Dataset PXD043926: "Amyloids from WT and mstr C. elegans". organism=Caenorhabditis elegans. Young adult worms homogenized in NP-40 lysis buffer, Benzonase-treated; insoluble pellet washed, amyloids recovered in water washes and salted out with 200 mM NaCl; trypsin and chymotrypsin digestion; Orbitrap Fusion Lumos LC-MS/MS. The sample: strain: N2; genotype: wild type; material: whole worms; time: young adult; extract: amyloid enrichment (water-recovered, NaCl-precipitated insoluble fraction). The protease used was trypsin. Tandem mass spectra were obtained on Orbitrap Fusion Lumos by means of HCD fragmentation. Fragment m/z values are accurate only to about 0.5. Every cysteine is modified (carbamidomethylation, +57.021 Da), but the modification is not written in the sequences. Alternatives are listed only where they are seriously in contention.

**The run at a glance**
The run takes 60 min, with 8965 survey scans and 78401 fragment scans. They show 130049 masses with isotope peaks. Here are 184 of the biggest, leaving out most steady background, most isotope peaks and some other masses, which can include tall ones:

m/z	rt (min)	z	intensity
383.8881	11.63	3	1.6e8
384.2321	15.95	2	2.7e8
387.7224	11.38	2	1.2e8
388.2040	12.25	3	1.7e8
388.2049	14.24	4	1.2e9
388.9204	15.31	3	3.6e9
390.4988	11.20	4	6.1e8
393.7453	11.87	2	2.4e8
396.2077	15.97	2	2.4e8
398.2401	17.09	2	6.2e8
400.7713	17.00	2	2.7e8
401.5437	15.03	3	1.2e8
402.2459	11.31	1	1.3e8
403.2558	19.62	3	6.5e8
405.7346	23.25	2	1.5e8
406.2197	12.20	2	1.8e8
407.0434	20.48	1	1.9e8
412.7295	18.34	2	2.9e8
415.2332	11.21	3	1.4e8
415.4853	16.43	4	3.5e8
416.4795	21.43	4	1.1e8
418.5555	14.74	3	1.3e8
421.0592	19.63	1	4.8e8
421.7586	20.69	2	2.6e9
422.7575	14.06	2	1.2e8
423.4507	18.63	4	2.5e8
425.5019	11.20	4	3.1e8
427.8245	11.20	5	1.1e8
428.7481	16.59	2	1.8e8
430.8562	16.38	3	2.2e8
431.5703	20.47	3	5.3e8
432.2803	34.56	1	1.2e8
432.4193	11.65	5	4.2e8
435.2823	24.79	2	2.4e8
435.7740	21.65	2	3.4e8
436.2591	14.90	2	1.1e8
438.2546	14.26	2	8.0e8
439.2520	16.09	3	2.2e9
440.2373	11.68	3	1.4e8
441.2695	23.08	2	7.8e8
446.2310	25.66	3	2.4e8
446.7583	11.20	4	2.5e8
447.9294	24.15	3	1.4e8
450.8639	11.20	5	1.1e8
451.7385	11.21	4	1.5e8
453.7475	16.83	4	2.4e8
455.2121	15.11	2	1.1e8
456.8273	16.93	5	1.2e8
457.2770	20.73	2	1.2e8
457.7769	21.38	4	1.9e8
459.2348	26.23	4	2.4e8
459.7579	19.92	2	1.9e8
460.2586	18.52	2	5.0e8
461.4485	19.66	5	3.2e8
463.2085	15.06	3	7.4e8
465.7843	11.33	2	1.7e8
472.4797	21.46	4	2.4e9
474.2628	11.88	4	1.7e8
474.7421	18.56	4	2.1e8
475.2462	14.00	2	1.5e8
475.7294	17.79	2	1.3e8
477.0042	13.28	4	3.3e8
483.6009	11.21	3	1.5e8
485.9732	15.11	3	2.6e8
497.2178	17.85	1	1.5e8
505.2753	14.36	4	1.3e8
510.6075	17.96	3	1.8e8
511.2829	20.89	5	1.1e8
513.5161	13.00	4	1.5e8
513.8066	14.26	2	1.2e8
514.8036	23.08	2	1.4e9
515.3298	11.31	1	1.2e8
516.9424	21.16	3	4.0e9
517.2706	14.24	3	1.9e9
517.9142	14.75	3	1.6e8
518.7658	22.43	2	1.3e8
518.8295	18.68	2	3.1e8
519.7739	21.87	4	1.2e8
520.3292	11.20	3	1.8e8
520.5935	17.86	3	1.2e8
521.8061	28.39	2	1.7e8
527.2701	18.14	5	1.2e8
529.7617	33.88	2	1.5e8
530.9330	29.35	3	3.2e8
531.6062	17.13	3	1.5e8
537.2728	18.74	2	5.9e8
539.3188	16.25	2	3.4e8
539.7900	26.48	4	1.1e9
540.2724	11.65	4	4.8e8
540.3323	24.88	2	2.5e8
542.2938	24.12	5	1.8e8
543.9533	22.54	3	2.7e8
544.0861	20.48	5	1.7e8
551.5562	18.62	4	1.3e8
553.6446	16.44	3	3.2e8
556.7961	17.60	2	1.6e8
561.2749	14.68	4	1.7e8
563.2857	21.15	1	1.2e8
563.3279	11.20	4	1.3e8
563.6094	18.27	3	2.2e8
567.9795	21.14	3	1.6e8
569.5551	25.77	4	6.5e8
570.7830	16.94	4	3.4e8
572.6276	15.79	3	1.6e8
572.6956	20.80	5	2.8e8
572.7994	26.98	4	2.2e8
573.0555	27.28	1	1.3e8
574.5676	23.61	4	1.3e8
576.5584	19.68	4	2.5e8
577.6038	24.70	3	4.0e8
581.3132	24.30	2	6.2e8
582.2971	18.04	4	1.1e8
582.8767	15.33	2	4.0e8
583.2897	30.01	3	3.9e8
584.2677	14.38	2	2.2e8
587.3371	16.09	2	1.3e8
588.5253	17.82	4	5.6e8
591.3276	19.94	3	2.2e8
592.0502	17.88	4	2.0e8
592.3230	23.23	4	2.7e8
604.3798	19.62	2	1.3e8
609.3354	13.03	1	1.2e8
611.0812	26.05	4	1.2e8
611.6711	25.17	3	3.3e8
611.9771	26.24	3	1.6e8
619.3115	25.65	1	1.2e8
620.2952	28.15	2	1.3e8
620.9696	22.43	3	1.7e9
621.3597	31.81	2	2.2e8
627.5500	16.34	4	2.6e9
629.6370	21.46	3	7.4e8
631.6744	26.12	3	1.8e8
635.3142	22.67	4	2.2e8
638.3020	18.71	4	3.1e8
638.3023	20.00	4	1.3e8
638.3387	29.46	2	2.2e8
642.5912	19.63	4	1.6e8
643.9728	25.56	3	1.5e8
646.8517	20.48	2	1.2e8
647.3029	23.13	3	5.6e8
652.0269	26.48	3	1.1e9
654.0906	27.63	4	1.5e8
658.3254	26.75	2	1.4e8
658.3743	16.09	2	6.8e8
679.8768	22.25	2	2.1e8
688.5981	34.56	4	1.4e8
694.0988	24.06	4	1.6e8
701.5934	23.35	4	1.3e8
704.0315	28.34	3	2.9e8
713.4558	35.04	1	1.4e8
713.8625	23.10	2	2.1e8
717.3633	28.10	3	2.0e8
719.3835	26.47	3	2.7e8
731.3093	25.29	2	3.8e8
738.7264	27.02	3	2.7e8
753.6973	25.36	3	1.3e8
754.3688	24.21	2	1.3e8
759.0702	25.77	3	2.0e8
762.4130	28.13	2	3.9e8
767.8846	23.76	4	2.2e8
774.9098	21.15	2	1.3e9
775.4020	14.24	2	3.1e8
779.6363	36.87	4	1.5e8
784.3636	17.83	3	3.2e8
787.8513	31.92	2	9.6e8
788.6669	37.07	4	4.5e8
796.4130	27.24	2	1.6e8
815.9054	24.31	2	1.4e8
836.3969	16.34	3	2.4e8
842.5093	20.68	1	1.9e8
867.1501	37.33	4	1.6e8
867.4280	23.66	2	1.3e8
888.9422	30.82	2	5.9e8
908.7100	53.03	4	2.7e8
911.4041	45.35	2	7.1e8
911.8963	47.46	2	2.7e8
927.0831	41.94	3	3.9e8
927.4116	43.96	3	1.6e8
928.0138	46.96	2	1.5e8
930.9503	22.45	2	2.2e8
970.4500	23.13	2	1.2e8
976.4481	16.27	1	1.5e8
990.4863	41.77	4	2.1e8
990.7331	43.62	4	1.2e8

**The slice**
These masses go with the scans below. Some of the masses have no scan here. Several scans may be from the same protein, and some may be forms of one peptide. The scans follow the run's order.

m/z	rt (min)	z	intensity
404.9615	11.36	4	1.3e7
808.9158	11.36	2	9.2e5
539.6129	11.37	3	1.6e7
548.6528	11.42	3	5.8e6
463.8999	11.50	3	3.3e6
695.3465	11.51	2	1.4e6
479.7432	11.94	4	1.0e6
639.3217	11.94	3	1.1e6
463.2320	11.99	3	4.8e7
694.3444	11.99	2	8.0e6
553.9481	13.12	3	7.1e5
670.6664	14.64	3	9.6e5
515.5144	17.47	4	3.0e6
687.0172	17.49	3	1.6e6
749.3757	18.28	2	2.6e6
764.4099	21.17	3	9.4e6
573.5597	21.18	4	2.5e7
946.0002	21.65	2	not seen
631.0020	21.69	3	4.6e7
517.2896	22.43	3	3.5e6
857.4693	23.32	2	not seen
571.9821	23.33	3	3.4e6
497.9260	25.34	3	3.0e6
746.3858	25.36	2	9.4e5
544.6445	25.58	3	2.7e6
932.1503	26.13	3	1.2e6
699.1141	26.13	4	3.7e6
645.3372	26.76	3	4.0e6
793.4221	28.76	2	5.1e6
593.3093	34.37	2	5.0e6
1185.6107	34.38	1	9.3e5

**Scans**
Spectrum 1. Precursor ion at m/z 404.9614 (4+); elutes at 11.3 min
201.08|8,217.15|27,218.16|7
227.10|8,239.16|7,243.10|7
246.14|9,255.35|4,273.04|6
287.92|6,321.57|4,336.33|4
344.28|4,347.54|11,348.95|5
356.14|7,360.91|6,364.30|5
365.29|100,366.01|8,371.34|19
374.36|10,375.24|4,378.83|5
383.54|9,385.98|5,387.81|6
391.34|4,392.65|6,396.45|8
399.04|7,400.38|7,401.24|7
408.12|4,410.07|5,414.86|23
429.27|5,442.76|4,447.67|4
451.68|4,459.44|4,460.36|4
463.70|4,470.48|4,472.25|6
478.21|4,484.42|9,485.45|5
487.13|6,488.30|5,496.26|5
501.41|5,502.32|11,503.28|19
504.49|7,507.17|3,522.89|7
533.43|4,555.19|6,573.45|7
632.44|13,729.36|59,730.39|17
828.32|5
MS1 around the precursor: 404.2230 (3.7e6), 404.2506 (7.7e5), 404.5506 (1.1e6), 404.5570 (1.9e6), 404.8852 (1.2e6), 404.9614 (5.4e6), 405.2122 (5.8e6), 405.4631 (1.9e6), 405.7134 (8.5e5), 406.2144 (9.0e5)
Annotated peaks:
246.14 y2 +AR
374.36 y3 +K
503.28 y4 +E
632.44 y5 +E
729.36 y6 +P
365.29 y6(2+)
414.86 y7(2+) +V
502.32 b6
484.42 b11-H2O(2+) or b6-H2O
730.39 y6 M+1
Putative IDs: {"TKGTGGASEVPEEKAR": 0.99}

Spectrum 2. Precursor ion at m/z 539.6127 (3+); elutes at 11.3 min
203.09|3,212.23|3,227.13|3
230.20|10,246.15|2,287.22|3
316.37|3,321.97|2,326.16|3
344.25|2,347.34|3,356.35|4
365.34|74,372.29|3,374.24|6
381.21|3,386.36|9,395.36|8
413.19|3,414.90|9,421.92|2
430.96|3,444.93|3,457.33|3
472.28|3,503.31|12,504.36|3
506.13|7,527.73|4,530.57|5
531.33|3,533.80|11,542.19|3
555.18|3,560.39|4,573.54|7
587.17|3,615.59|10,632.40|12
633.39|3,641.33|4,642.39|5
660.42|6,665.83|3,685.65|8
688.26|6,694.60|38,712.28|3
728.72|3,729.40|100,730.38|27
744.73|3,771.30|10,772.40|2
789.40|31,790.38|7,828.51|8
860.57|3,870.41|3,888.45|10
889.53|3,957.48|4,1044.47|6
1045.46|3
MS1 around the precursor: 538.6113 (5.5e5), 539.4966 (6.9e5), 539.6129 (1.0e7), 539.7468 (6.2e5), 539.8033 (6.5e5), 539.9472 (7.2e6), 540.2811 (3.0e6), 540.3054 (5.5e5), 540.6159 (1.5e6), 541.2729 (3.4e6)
The same neutral mass as scan 1, at another charge and at about the same time. The peaks in common include that scan's y2, y3, y4, y5, y6, y6(2+) and y7(2+).
Annotated peaks:
246.15 y2 +AR
374.24 y3 +K
503.31 y4 +E
632.40 y5 +E
729.40 y6 +P
365.34 y6(2+)
828.51 y7 +V
414.90 y7(2+)
957.48 y8 +E
1044.47 y9 +S
615.59 y12(2+) +GGA
665.83 y13(2+) +T
694.60 y14(2+) +G
230.20 b2 +TK
287.22 b3 +G
660.42 b8
789.40 b9 +E
395.36 b9(2+)
888.45 b10 +V
212.23 b2-H2O
642.39 b8-H2O
771.30 b9-H2O
386.36 b9-H2O(2+)
870.41 b10-H2O
533.80 p-H2O(3+)
504.36 y4 M+1
633.39 y5 M+1
730.38 y6 M+1
790.38 b9 M+1
889.53 b10 M+1
1045.46 y9 M+1
Putative IDs: {"TKGTGGASEVPEEKAR": 0.99}

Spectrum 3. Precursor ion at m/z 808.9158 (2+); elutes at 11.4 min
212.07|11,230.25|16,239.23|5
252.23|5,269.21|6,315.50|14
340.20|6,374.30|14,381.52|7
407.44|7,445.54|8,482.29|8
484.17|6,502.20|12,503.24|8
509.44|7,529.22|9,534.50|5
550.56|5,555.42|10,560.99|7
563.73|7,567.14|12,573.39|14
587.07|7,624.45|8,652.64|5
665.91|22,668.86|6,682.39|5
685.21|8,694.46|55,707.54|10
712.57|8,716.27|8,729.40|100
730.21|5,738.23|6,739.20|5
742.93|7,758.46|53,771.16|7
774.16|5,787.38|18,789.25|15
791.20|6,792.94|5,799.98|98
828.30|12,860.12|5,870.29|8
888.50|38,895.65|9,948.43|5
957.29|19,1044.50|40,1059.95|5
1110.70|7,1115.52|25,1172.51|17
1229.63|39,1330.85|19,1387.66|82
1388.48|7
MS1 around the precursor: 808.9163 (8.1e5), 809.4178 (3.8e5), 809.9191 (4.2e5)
The same neutral mass as scan 1, in a different charge state and at about the same time. Recurring here: scan 1's b6, y3 and y6.
Annotated peaks:
374.30 y3 +KAR
729.40 y6 +PEE
828.30 y7 +V
957.29 y8 +E
1044.50 y9 +S
1115.52 y10 +A
1172.51 y11 +G
587.07 y11(2+)
1229.63 y12 +G
1330.85 y13 +T
665.91 y13(2+)
1387.66 y14 +G
694.46 y14(2+)
758.46 y15(2+) +K
230.25 b2 +TK
502.20 b6
573.39 b7 +A
789.25 b9 +SE
888.50 b10 +V
212.07 b2-H2O
269.21 b3-H2O
484.17 b6-H2O
555.42 b7-H2O
870.29 b10-H2O
799.98 p-H2O(2+)
730.21 y6 M+1
1388.48 y14 M+1
Putative IDs: {"TKGTGGASEVPEEKAR": 0.99}

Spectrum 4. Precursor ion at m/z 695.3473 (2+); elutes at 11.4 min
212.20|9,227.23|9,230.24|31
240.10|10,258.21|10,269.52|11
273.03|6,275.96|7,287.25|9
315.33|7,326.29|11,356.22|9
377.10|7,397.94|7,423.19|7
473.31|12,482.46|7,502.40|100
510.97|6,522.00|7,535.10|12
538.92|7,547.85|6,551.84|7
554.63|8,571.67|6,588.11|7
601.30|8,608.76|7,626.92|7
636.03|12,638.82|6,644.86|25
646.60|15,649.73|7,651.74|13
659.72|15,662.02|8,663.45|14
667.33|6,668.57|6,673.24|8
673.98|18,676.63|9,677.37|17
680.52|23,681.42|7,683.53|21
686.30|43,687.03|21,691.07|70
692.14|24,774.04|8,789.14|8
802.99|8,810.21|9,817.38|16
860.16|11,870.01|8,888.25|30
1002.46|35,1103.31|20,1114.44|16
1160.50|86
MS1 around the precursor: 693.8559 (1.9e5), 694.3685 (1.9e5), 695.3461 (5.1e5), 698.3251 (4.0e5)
Compared with scan 2, this peptide measures about 227.14 Da lighter. The peaks in common include scan 2's b2 and b3. Moved by the same mass: scan 2's y4 to 275.96 (y2 here), y7 to 601.30 (y5 here), y9 to 817.38 (y7 here).
Annotated peaks:
275.96 y2 +EK
601.30 y5 +VPE
817.38 y7 +SE
473.31 y9(2+) +GA
1002.46 y10 +G
1103.31 y11 +T
1160.50 y12 +G
644.86 y13(2+) +K
230.24 b2 +TK
287.25 b3 +G
1114.44 b12
258.21 y2-H2O
212.20 b2-H2O
502.40 y4 or b6
888.25 y8 or b10
686.30 p-H2O(2+)
Putative IDs: {"TKGTGGASEVPEEK": 0.99}

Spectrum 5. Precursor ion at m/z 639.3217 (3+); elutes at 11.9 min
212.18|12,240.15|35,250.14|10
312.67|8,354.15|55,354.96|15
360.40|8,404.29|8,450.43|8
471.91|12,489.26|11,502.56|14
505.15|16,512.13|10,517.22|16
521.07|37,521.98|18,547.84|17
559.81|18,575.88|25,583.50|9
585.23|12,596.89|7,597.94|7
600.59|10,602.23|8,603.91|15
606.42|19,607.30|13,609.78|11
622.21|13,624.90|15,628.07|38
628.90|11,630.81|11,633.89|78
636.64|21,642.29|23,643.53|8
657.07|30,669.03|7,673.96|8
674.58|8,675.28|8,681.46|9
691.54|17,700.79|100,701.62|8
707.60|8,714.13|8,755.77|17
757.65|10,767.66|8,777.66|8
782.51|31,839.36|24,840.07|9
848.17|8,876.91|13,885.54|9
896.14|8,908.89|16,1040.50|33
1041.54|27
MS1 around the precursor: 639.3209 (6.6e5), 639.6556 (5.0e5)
Annotated peaks:
404.29 y3 +KEK
642.29 y5 +HT
1040.50 y9
521.07 y9(2+)
657.07 y12(2+) +SGK
700.79 y13(2+) +S
559.81 y15(3+) +NY
240.15 b2 +[-17.0265]-QQ
354.15 b3 +N
517.22 b4 +Y
547.84 b15(3+)
885.54 b16(2+) +E
212.18 a2
505.15 y4 or b14(3+)
839.36 y15(2+) or y7-NH3
354.96 b3 M+1
1041.54 y9 M+1
Putative IDs: {"[-17.0265]-QQNYSSGKPSTIHTKEK": 0.99}

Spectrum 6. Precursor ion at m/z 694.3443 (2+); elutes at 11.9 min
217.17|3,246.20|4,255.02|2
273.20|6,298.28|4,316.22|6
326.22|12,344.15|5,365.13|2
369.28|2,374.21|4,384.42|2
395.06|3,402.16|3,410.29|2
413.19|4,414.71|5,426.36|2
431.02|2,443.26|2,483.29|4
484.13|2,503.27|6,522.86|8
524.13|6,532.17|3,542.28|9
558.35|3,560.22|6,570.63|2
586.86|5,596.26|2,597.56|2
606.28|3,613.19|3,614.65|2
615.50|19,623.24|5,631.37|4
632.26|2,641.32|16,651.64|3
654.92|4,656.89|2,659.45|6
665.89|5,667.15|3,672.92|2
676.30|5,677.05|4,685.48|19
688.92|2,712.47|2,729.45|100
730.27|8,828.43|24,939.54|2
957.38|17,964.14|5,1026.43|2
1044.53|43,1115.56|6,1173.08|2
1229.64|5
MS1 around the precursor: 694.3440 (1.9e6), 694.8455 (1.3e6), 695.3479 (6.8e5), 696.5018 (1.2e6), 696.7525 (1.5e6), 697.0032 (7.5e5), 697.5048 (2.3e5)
Relative to scan 2, this peptide measures about 229.14 Da lighter. The peaks in common include that scan's y4, y6, y7, y7(2+), y8, y9, y12(2+) and y13(2+). Shifted by that mass: scan 2's b9 to 560.22 (b7 here).
Annotated peaks:
246.20 y2 +AR
374.21 y3 +K
503.27 y4 +E
729.45 y6 +PE
828.43 y7 +V
414.71 y7(2+)
957.38 y8 +E
1044.53 y9 +S
522.86 y9(2+)
1115.56 y10 +A
558.35 y10(2+)
586.86 y11(2+) +G
1229.64 y12 +G
615.50 y12(2+)
665.89 y13(2+) +T
273.20 b4
344.15 b5 +A
560.22 b7 +SE
939.54 y8-H2O
255.02 b4-H2O
326.22 b5-H2O
413.19 b6-H2O
542.28 b7-H2O
641.32 b8-H2O
316.22 a5
685.48 p-H2O(2+)
730.27 y6 M+1
Putative IDs: {"GTGGASEVPEEKAR": 0.99}

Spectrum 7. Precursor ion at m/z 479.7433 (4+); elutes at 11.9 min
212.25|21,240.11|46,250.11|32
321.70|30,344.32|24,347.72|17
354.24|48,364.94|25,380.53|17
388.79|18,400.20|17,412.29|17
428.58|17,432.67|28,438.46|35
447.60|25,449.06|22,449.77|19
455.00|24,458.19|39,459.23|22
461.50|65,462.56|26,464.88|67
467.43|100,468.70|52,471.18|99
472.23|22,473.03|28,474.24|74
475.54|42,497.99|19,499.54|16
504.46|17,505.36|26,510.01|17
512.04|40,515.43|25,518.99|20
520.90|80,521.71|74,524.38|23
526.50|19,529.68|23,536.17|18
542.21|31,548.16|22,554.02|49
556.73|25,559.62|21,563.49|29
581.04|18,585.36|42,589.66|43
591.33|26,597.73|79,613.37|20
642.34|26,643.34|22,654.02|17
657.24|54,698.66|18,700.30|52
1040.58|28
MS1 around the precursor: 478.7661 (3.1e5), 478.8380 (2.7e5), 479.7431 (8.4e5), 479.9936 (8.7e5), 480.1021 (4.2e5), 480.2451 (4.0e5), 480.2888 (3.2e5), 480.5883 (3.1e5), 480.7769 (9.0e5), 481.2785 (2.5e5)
The same neutral mass as scan 5, at another charge and at about the same time. Shared peaks include that scan's b2, b3, y5, y9, y9(2+), y12(2+) and y13(2+).
Annotated peaks:
505.36 y4
642.34 y5 +H
321.70 y5(2+)
1040.58 y9
520.90 y9(2+)
347.72 y9(3+)
613.37 y11(2+) +GK
657.24 y12(2+) +S
700.30 y13(2+) +S
467.43 y13(3+)
240.11 b2 +[-17.0265]-QQ
354.24 b3 +N
212.25 a2
438.46 y12(3+) or b8(2+)
475.54 p-H2O(4+)
Putative IDs: {"[-17.0265]-QQNYSSGKPSTIHTKEK": 0.99}

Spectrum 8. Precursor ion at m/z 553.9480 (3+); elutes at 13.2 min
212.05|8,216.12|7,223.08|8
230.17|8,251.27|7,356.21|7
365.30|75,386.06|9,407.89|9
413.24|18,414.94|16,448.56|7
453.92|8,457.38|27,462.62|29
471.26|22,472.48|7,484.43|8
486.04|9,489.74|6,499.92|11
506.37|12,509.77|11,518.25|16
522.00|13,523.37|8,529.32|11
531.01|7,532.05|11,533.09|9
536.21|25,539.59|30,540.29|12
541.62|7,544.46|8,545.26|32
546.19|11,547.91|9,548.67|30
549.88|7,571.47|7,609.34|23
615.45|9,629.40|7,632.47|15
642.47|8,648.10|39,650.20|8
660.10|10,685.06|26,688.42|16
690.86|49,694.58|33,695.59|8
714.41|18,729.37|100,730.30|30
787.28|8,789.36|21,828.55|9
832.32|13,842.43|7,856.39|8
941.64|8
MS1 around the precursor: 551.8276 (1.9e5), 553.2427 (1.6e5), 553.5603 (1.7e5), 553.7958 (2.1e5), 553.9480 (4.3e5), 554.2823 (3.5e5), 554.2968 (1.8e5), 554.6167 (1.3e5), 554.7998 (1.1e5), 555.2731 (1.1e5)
Annotated peaks: -
Putative IDs: none found

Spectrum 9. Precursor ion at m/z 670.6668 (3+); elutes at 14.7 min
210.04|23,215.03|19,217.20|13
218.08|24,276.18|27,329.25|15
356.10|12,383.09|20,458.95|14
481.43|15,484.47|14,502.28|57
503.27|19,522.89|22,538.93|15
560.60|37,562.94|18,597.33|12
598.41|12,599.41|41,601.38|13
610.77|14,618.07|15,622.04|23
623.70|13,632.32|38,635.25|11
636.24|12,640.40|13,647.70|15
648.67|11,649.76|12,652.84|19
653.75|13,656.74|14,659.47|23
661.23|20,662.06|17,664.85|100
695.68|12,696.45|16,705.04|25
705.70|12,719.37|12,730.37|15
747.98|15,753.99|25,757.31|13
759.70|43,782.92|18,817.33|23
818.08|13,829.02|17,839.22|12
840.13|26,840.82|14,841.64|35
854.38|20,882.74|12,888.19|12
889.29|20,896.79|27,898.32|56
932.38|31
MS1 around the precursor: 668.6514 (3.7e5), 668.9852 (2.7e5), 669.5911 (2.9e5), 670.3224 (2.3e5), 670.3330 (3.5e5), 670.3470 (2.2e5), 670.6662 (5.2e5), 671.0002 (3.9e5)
Annotated peaks:
276.18 y2 +EK
502.28 y4 +PE
601.38 y5 +V
730.37 y6 +E
817.33 y7 +S
759.70 y15(2+)
840.82 y16(2+) +Y
898.32 y17(2+) +N
599.41 y17(3+)
632.32 y18(3+) +V
215.03 b2 +DV
329.25 b3 +N
640.40 b13(2+)
705.04 b14(2+) +E
932.38 b18(2+)
503.27 y4 M+1
Putative IDs: {"DVNYKTKGTGGASEVPEEK as its M+1 isotope": 0.99}

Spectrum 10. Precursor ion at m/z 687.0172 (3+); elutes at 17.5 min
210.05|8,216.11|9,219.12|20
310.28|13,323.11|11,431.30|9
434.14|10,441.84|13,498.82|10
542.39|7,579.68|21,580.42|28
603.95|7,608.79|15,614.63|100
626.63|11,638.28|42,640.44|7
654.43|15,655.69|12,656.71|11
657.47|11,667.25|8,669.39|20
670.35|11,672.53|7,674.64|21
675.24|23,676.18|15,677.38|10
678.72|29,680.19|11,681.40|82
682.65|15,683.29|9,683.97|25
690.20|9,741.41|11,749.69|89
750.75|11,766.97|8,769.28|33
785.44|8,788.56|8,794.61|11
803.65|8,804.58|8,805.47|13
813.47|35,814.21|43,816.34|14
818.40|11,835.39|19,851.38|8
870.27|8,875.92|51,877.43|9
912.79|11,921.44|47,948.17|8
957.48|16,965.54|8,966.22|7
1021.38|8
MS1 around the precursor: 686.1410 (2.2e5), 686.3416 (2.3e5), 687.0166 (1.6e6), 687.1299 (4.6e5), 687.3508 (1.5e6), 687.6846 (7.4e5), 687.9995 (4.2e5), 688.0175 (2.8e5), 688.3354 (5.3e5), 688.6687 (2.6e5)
Annotated peaks:
638.28 y5
794.61 y6 +R
749.69 y14(2+)
813.47 y15(2+) +K
877.43 y16(2+) +Q
921.44 y17(2+) +S
614.63 y17(3+)
219.12 b2 +FA
434.14 b4 +SQ
769.28 b15(2+)
818.40 b16(2+) +V
875.92 b17(2+) +N
816.34 b8-H2O
310.28 y2 or b6(2+)
1021.38 y9 or b10-NH3
681.40 p-H2O(3+)
Putative IDs: {"FASQKGQSGFGAVRDVNYK": 0.98}

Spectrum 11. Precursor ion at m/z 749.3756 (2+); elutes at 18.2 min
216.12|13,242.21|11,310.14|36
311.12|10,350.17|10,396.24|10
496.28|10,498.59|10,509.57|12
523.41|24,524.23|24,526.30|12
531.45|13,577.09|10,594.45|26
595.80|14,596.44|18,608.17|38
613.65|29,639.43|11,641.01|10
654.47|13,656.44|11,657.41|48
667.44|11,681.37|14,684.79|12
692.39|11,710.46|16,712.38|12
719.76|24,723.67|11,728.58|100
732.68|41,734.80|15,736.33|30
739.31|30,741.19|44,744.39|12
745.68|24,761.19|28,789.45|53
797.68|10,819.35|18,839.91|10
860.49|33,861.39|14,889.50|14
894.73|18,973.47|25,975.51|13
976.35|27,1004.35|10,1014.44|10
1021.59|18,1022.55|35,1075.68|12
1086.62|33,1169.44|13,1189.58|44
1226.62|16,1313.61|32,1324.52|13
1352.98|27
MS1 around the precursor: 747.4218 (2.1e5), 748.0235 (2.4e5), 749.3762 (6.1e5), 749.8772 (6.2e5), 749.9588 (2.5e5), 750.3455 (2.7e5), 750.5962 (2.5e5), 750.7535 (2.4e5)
Annotated peaks:
310.14 y2 +YK
523.41 y4 +VN
1021.59 y9
613.65 y11(2+) +GF
860.49 b9
975.51 b10 +D
861.39 b9 M+1
Putative IDs: {"GQSGFGAVRDVNYK": 0.40}

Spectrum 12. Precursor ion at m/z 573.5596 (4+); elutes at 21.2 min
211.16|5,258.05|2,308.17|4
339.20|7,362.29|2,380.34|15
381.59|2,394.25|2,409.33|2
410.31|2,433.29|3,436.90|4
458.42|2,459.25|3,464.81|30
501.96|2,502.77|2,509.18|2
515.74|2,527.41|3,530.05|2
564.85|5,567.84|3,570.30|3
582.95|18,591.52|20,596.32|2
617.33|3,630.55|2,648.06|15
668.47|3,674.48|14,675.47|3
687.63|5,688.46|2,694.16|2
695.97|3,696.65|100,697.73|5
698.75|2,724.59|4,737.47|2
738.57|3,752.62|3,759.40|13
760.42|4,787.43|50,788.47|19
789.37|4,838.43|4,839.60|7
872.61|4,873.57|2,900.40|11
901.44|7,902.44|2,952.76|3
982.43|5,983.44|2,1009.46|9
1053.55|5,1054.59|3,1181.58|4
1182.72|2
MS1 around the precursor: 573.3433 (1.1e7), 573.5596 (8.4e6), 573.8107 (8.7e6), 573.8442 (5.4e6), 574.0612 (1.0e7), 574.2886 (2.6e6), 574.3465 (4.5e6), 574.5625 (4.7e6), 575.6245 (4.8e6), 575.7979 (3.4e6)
Annotated peaks:
362.29 y3 +SQK
433.29 y4 +A
596.32 y5 +Y
838.43 y7 +NK
982.43 y9 +GS
1053.55 y10 +A
527.41 y10(2+)
1181.58 y11 +Q
591.52 y11(2+)
648.06 y12(2+) +I
696.65 y13(2+) +P
464.81 y13(3+)
617.33 b5
674.48 b6 +G
787.43 b7 +I
394.25 b7(2+)
900.40 b8 +I
1009.46 b19(2+)
759.40 a7
675.47 b6 M+1
788.47 b7 M+1
901.44 b8 M+1
983.44 y9 M+1
1054.59 y10 M+1
1182.72 y11 M+1
Putative IDs: {"LMRSEGIIPIQAGSNKYASQK": 0.99}

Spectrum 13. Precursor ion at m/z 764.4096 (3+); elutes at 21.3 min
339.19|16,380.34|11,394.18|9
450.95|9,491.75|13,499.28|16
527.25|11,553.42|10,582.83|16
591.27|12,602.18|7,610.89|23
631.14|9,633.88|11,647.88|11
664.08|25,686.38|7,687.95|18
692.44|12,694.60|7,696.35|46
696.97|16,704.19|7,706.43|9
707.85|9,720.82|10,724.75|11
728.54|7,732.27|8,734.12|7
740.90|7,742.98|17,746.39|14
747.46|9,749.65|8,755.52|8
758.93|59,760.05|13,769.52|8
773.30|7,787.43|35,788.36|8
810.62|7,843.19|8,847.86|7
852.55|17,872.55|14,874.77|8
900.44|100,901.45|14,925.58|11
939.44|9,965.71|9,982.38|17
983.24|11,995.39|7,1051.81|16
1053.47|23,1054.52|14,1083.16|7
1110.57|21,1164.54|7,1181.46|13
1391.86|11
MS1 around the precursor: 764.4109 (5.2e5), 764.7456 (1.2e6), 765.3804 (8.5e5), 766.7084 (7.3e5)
Same neutral mass as scan 12, in a different charge state and at about the same time. The peaks in common include scan 12's b8, y9, y10, y10(2+), y11, y11(2+), y12(2+) and y13(2+).
Annotated peaks:
982.38 y9
491.75 y9(2+)
1053.47 y10 +A
527.25 y10(2+)
1181.46 y11 +Q
591.27 y11(2+)
647.88 y12(2+) +I
696.35 y13(2+) +P
602.18 y17(3+)
631.14 y18(3+) +S
787.43 b7
394.18 b7(2+)
900.44 b8 +I
450.95 b8(2+)
499.28 b9(2+) +P
1110.57 b10 +I
965.71 b18(2+)
1164.54 y11-NH3
610.89 b11-H2O(2+)
788.36 b7 M+1
901.45 b8 M+1
983.24 y9 M+1
1054.52 y10 M+1
Putative IDs: {"LMRSEGIIPIQAGSNKYASQK": 0.90}

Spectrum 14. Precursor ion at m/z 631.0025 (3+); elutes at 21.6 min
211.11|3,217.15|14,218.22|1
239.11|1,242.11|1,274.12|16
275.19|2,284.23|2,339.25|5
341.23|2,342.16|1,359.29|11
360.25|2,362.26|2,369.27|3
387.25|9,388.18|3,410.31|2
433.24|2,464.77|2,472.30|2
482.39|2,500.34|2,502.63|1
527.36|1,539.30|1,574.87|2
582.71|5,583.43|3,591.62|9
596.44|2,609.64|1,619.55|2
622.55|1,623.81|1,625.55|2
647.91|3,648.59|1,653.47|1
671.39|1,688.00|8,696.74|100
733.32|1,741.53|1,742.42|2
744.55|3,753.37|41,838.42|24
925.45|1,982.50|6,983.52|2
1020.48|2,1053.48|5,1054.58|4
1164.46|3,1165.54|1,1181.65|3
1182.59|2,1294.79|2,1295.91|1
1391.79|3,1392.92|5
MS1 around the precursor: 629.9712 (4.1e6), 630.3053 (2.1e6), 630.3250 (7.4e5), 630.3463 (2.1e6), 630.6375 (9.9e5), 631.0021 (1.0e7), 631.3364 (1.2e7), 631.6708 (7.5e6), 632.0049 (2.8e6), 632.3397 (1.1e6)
Relative to scan 13, this peptide measures about 400.22 Da lighter. The peaks in common include that scan's y9, y11, y11(2+), y12(2+) and y13(2+). Moved by the same mass: scan 13's b7 to 387.25 (b4 here), b8 to 500.34 (b5 here).
Annotated peaks:
362.26 y3 +SQK
596.44 y5 +YA
838.42 y7 +NK
982.50 y9 +GS
1181.65 y11 +QA
591.62 y11(2+)
647.91 y12(2+) +I
1391.79 y13 +P
696.74 y13(2+)
464.77 y13(3+)
753.37 y14(2+) +I
217.15 b2 +SE
274.12 b3 +G
387.25 b4 +I
500.34 b5 +I
369.27 b4-H2O
359.29 a4
472.30 a5
388.18 b4 M+1
983.52 y9 M+1
1182.59 y11 M+1
Putative IDs: {"SEGIIPIQAGSNKYASQK": 0.99}

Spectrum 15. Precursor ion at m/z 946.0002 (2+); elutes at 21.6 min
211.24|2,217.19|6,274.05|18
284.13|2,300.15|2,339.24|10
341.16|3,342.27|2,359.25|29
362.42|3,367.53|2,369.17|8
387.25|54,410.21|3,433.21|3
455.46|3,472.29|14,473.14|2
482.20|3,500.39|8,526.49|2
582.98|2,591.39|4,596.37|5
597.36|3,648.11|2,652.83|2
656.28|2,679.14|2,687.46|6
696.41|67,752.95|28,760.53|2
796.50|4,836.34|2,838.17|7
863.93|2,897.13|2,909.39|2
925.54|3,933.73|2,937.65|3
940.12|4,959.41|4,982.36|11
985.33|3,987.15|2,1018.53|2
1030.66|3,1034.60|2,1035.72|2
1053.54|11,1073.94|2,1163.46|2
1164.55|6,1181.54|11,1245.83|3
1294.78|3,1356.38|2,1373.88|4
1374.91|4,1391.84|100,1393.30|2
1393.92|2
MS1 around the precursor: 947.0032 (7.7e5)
The same neutral mass as scan 14, at another charge and at about the same time. The peaks in common include that scan's y3, y5, y9, y11, y11(2+), y13, y13(2+) and y14(2+).
Annotated peaks:
362.42 y3 +SQK
433.21 y4 +A
596.37 y5 +Y
925.54 y8 +SNK
982.36 y9 +G
1181.54 y11 +QA
591.39 y11(2+)
1294.78 y12 +I
1391.84 y13 +P
696.41 y13(2+)
752.95 y14(2+) +I
217.19 b2 +SE
274.05 b3 +G
387.25 b4 +I
500.39 b5 +I
909.39 b9
1163.46 y11-H2O
1164.55 y11-NH3
369.17 b4-H2O
482.20 b5-H2O
359.25 a4
472.29 a5
1053.54 y10 or b11
Putative IDs: {"SEGIIPIQAGSNKYASQK": 0.99}

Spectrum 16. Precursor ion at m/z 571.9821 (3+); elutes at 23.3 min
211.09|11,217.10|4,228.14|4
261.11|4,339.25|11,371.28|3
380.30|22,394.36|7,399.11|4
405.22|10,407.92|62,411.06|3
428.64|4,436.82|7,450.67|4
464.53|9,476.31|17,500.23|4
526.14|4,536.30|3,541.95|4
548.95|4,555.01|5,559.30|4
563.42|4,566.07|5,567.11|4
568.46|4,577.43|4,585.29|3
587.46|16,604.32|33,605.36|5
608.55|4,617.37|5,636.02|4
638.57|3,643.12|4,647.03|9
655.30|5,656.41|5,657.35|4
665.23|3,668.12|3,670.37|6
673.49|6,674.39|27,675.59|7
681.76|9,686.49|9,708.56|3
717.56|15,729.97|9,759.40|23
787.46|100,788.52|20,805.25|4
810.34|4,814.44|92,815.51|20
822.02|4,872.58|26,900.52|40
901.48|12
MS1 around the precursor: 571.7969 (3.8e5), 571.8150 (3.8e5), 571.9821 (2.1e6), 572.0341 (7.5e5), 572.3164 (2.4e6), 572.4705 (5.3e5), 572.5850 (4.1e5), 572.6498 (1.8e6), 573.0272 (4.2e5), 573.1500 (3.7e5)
Against scan 13, the neutral mass is about 577.28 Da lighter. The peaks in common include scan 13's b7 and b8. Moved by the same mass, divided by the ion's charge: scan 13's y9 to 405.22 (y4 here), y10 to 476.31 (y5 here), y11 to 604.32 (y6 here), y13(2+) to 407.92 (y8(2+) here).
Annotated peaks:
261.11 y2 +NK
405.22 y4 +GS
476.31 y5 +A
604.32 y6 +Q
717.56 y7 +I
814.44 y8 +P
407.92 y8(2+)
464.53 y9(2+) +I
617.37 b5
674.39 b6 +G
787.46 b7 +I
900.52 b8 +I
605.36 y6 M+1
675.59 b6 M+1
788.52 b7 M+1
815.51 y8 M+1
901.48 b8 M+1
Putative IDs: {"LMRSEGIIPIQAGSNK": 0.99}

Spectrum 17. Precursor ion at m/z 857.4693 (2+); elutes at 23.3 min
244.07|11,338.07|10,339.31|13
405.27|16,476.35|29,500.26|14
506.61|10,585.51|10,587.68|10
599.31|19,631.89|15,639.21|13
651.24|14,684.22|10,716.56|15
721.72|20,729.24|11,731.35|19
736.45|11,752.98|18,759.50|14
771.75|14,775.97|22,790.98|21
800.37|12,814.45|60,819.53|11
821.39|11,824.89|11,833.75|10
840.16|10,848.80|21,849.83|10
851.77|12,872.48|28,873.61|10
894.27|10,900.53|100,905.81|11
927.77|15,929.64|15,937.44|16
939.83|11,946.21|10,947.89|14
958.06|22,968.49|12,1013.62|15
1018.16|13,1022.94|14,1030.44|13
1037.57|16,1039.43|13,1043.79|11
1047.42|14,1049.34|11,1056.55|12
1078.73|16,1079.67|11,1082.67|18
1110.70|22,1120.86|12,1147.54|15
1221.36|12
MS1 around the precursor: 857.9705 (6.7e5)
Same neutral mass as scan 16, in a different charge state and at about the same time. Shared peaks include that scan's b8, y4, y5 and y8.
Annotated peaks:
405.27 y4
476.35 y5 +A
814.45 y8 +PIQ
900.53 b8
1110.70 b10 +PI
599.31 b5-H2O
759.50 a7
848.80 p-H2O(2+)
Putative IDs: {"LMRSEGIIPIQAGSNK": 0.90}

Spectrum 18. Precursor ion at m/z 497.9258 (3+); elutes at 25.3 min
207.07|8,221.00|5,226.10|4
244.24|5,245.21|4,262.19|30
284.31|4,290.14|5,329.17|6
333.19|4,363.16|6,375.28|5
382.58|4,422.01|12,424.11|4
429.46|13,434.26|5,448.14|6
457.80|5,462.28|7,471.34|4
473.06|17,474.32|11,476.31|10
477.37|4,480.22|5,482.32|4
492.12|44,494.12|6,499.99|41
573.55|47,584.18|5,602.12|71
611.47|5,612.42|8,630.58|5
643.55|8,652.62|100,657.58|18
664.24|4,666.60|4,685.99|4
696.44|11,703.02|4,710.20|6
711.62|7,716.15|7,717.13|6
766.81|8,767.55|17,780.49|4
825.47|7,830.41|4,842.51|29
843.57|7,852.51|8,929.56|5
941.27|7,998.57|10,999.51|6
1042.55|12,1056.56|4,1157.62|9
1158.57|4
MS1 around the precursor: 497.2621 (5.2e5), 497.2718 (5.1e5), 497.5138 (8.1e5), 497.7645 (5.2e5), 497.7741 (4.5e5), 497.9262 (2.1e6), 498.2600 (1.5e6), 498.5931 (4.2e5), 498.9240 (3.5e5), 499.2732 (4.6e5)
Annotated peaks:
262.19 y2 +DK
375.28 y3 +I
474.32 y4 +V
842.51 y7 +PRD
422.01 y7(2+)
471.34 y8(2+) +V
998.57 y9 +G
499.99 y9(2+)
573.55 y10(2+) +F
602.12 y11(2+) +G
652.62 y12(2+) +T
290.14 b3 +GMT
494.12 b5 +GF
244.24 y2-H2O
429.46 y12-H2O(3+)
473.06 y13-H2O(3+)
329.17 b4-H2O
476.31 b5-H2O
492.12 p-H2O(3+)
477.37 b5-H2O M+1
843.57 y7 M+1
999.51 y9 M+1
Putative IDs: {"GMTGFGVPRDVIDK": 0.99}

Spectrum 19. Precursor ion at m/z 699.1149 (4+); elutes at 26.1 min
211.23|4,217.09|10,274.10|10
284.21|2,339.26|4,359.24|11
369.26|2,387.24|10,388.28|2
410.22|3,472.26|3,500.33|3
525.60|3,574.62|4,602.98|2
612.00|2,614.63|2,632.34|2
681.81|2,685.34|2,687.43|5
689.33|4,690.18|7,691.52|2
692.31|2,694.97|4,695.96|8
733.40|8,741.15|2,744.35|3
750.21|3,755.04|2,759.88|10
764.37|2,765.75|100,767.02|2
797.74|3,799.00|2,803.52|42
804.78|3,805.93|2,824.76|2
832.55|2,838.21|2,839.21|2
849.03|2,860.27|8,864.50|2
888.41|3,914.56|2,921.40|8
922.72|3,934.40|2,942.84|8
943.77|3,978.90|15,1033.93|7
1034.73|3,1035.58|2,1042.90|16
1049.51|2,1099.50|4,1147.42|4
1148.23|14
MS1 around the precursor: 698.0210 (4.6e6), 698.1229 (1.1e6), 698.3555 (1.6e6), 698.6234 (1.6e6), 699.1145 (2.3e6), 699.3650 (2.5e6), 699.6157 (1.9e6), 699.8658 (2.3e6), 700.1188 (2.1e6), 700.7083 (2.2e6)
Relative to scan 15, the neutral mass is about 902.44 Da heavier. Recurring here: that scan's b2, b3, b4 and b5. Shifted by that mass, divided by the ion's charge: that scan's y11(2+) to 1042.90 (y20(2+) here).
Annotated peaks:
632.34 y6
733.40 y7 +T
864.50 y8 +M
921.40 y9 +G
1049.51 y10 +K
978.90 y19(2+)
1042.90 y20(2+) +Q
803.52 y23(3+) +IPI
217.09 b2 +SE
274.10 b3 +G
387.24 b4 +I
500.33 b5 +I
410.22 y4-H2O
692.31 b7-H2O
359.24 a4
472.26 a5
765.75 b15(2+) or y22(3+)
388.28 b4 M+1
Putative IDs: {"SEGIIPIQAGSNKYASQKGMTGFGVPR": 0.99}

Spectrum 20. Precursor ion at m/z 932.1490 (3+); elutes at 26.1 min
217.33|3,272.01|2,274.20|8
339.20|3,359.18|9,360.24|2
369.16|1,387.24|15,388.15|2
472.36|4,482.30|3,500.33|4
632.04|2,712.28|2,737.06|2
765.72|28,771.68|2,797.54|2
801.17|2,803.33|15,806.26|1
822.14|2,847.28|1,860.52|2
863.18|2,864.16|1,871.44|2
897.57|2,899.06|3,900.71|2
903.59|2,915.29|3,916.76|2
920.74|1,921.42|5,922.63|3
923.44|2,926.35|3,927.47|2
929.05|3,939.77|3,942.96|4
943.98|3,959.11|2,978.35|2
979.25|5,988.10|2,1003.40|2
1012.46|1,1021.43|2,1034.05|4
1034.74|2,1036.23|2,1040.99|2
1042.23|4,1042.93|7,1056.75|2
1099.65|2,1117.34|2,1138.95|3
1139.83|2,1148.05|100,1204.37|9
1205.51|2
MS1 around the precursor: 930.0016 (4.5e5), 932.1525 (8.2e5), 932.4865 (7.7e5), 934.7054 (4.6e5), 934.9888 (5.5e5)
Annotated peaks:
921.42 y9
942.96 y18(2+)
1148.05 y22(2+)
1204.37 y23(2+) +I
803.33 y23(3+)
274.20 b3 +SEG
387.24 b4 +I
500.33 b5 +I
482.30 b5-H2O
359.18 a4
472.36 a5
765.72 b15(2+) or y22(3+)
388.15 b4 M+1
Putative IDs: {"SEGIIPIQAGSNKYASQKGMTGFGVPR as its M+1 isotope": 0.35, "SEGIIPIQAGSN[+0.9840]KYASQKGMTGFGVPR": 0.30, "SEGIIPIQ[+0.9840]AGSNKYASQKGMTGFGVPR": 0.25, "SEGIIPIQAGSNKYASQ[+0.9840]KGMTGFGVPR": 0.05}
Either deamidation, or the instrument picked a heavier isotope.

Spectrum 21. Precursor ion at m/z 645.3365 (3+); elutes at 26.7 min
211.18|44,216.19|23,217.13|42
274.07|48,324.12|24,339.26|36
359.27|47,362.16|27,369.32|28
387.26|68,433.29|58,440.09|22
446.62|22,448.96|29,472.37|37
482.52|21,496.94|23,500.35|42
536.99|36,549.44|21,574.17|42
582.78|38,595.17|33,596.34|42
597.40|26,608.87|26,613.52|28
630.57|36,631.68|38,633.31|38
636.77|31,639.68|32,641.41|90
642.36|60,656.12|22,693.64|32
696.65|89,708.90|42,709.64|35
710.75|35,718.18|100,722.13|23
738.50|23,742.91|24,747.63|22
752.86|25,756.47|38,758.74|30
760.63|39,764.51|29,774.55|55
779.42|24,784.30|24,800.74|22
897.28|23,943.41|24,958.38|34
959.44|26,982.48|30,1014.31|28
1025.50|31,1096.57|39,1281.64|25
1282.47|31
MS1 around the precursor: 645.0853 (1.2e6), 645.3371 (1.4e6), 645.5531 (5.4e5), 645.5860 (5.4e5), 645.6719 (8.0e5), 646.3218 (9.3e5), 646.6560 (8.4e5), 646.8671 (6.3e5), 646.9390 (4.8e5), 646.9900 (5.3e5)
Compared with scan 15, this peptide measures about 43.00 Da heavier. The peaks in common include that scan's b2, b3, b4, b5, y3, y4 and y5. Shifted by that mass, divided by the ion's charge: scan 15's y9 to 1025.50, y13(2+) to 718.18, y14(2+) to 774.55.
Annotated peaks:
362.16 y3 +SQK
433.29 y4 +A
596.34 y5 +Y
1025.50 y9
1096.57 y10 +A
718.18 y13(2+) +PIQ
774.55 y14(2+) +I
217.13 b2 +SE
274.07 b3 +G
387.26 b4 +I
500.35 b5 +I
446.62 y12(3+) or b9-H2O(2+)
639.68 p-H2O(3+)
Putative IDs: {"SEGIIPIQAGSNK[+43.0058]YASQK": 0.65}

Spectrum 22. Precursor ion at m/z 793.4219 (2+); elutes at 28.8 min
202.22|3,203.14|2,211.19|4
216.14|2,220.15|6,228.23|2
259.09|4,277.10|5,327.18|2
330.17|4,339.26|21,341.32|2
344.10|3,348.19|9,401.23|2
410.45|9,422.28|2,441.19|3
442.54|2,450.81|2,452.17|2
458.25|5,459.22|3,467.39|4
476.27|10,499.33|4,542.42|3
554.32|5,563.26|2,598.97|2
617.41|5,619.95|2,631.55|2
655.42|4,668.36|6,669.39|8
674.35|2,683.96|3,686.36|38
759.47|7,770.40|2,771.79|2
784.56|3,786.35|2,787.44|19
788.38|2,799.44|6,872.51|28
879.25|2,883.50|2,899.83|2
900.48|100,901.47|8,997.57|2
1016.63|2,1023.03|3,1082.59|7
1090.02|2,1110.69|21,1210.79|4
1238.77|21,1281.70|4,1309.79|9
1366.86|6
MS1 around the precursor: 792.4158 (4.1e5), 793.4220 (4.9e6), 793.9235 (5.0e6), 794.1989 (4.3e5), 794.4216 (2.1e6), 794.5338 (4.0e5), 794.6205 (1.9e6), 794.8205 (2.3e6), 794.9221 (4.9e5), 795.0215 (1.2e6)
Relative to scan 17, this peptide measures about 128.09 Da lighter. Recurring here: scan 17's b8 and b10. Moved by the same mass: that scan's y4 to 277.10 (y3 here), y5 to 348.19 (y4 here), y8 to 686.36 (y7 here).
Annotated peaks:
220.15 y2 +SN
277.10 y3 +G
348.19 y4 +A
476.27 y5 +Q
686.36 y7 +PI
799.44 y8 +I
617.41 b5
674.35 b6 +G
787.44 b7 +I
900.48 b8 +I
997.57 b9 +P
1110.69 b10 +I
1238.77 b11 +Q
1309.79 b12 +A
655.42 b12(2+)
1366.86 b13 +G
683.96 b13(2+)
202.22 y2-H2O
259.09 y3-H2O
330.17 y4-H2O
458.25 y5-H2O
668.36 y7-H2O
669.39 y7-NH3
770.40 b7-NH3
883.50 b8-NH3
759.47 a7
872.51 a8
1210.79 a11
1281.70 a12
784.56 p-H2O(2+)
788.38 b7 M+1
901.47 b8 M+1
Putative IDs: {"LMRSEGIIPIQAGSN": 0.99}

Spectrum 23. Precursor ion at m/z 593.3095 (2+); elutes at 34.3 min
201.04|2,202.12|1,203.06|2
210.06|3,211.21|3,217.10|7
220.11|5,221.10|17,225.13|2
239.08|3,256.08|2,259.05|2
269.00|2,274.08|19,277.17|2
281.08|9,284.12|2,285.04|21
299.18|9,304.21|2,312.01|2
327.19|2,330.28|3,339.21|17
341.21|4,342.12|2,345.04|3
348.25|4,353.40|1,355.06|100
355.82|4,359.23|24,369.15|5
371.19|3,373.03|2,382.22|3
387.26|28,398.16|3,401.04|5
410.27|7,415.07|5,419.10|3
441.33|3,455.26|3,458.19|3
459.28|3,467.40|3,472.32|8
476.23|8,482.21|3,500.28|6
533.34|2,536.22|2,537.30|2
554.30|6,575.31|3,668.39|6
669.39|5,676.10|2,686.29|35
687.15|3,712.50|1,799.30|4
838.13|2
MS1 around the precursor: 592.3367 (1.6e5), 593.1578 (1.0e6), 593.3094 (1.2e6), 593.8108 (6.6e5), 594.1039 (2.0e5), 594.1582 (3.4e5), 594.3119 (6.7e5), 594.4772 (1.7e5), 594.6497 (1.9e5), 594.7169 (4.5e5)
Relative to scan 22, this peptide measures about 400.22 Da lighter. Shared peaks include that scan's y2, y3, y4, y5 and y7. Moved by the same mass: scan 22's b5 to 217.10 (b2 here), b6 to 274.08 (b3 here), b7 to 387.26 (b4 here), b8 to 500.28 (b5 here).
Annotated peaks:
220.11 y2 +SN
277.17 y3 +G
348.25 y4 +A
476.23 y5 +Q
686.29 y7 +PI
217.10 b2 +SE
274.08 b3 +G
387.26 b4 +I
500.28 b5 +I
458.19 y5-H2O
668.39 y7-H2O
369.15 b4-H2O
482.21 b5-H2O
359.23 a4
472.32 a5
687.15 y7 M+1
Putative IDs: {"SEGIIPIQAGSN": 0.99}

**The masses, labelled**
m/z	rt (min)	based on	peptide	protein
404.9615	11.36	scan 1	TKGTGGASEVPEEKAR	clik-1
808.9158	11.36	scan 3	TKGTGGASEVPEEKAR	clik-1
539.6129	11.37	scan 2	TKGTGGASEVPEEKAR	clik-1
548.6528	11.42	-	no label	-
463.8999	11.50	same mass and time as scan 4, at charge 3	TKGTGGASEVPEEK	clik-1
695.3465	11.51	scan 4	TKGTGGASEVPEEK	clik-1
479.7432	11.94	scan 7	[-17.0265]-QQNYSSGKPSTIHTKEK	clik-1
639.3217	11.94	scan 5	[-17.0265]-QQNYSSGKPSTIHTKEK	clik-1
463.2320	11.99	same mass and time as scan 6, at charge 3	GTGGASEVPEEKAR	clik-1
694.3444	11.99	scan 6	GTGGASEVPEEKAR	clik-1
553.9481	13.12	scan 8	no label	-
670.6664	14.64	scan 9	DVNYKTKGTGGASEVPEEK as its M+1 isotope	clik-1
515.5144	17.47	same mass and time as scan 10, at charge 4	FASQKGQSGFGAVRDVNYK	clik-1
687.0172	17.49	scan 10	FASQKGQSGFGAVRDVNYK	clik-1
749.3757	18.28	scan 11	GQSGFGAVRDVNYK (only a guess)	clik-1, if the peptide is right
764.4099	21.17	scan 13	LMRSEGIIPIQAGSNKYASQK	clik-1
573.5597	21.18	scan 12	LMRSEGIIPIQAGSNKYASQK	clik-1
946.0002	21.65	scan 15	SEGIIPIQAGSNKYASQK	clik-1
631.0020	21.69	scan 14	SEGIIPIQAGSNKYASQK	clik-1
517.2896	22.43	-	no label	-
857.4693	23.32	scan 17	LMRSEGIIPIQAGSNK	clik-1
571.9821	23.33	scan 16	LMRSEGIIPIQAGSNK	clik-1
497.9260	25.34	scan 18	GMTGFGVPRDVIDK	clik-1
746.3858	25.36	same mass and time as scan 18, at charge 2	GMTGFGVPRDVIDK	clik-1
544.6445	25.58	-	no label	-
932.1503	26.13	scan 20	SEGIIPIQAGSNKYASQKGMTGFGVPR as its M+1 isotope (uncertain)	clik-1
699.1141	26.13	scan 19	SEGIIPIQAGSNKYASQKGMTGFGVPR	clik-1
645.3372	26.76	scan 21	SEGIIPIQAGSNK[+43.0058]YASQK (uncertain)	clik-1, if the peptide is right
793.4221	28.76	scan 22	LMRSEGIIPIQAGSN	clik-1
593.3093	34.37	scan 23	SEGIIPIQAGSN	clik-1
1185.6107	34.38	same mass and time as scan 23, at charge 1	SEGIIPIQAGSN	clik-1

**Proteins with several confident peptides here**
- Scans 1, 2, 3, 4, 5, 6, 7, 9, 10, 12, 13, 14, 15, 16, 17, 18, 19, 20, 22 and 23: 13 peptides of Calponin-like protein OV9M (clik-1, Q23050). These scans cover residues 79-130 and 161-195 of its 406 residues. Scans 11 and 21 may belong here too.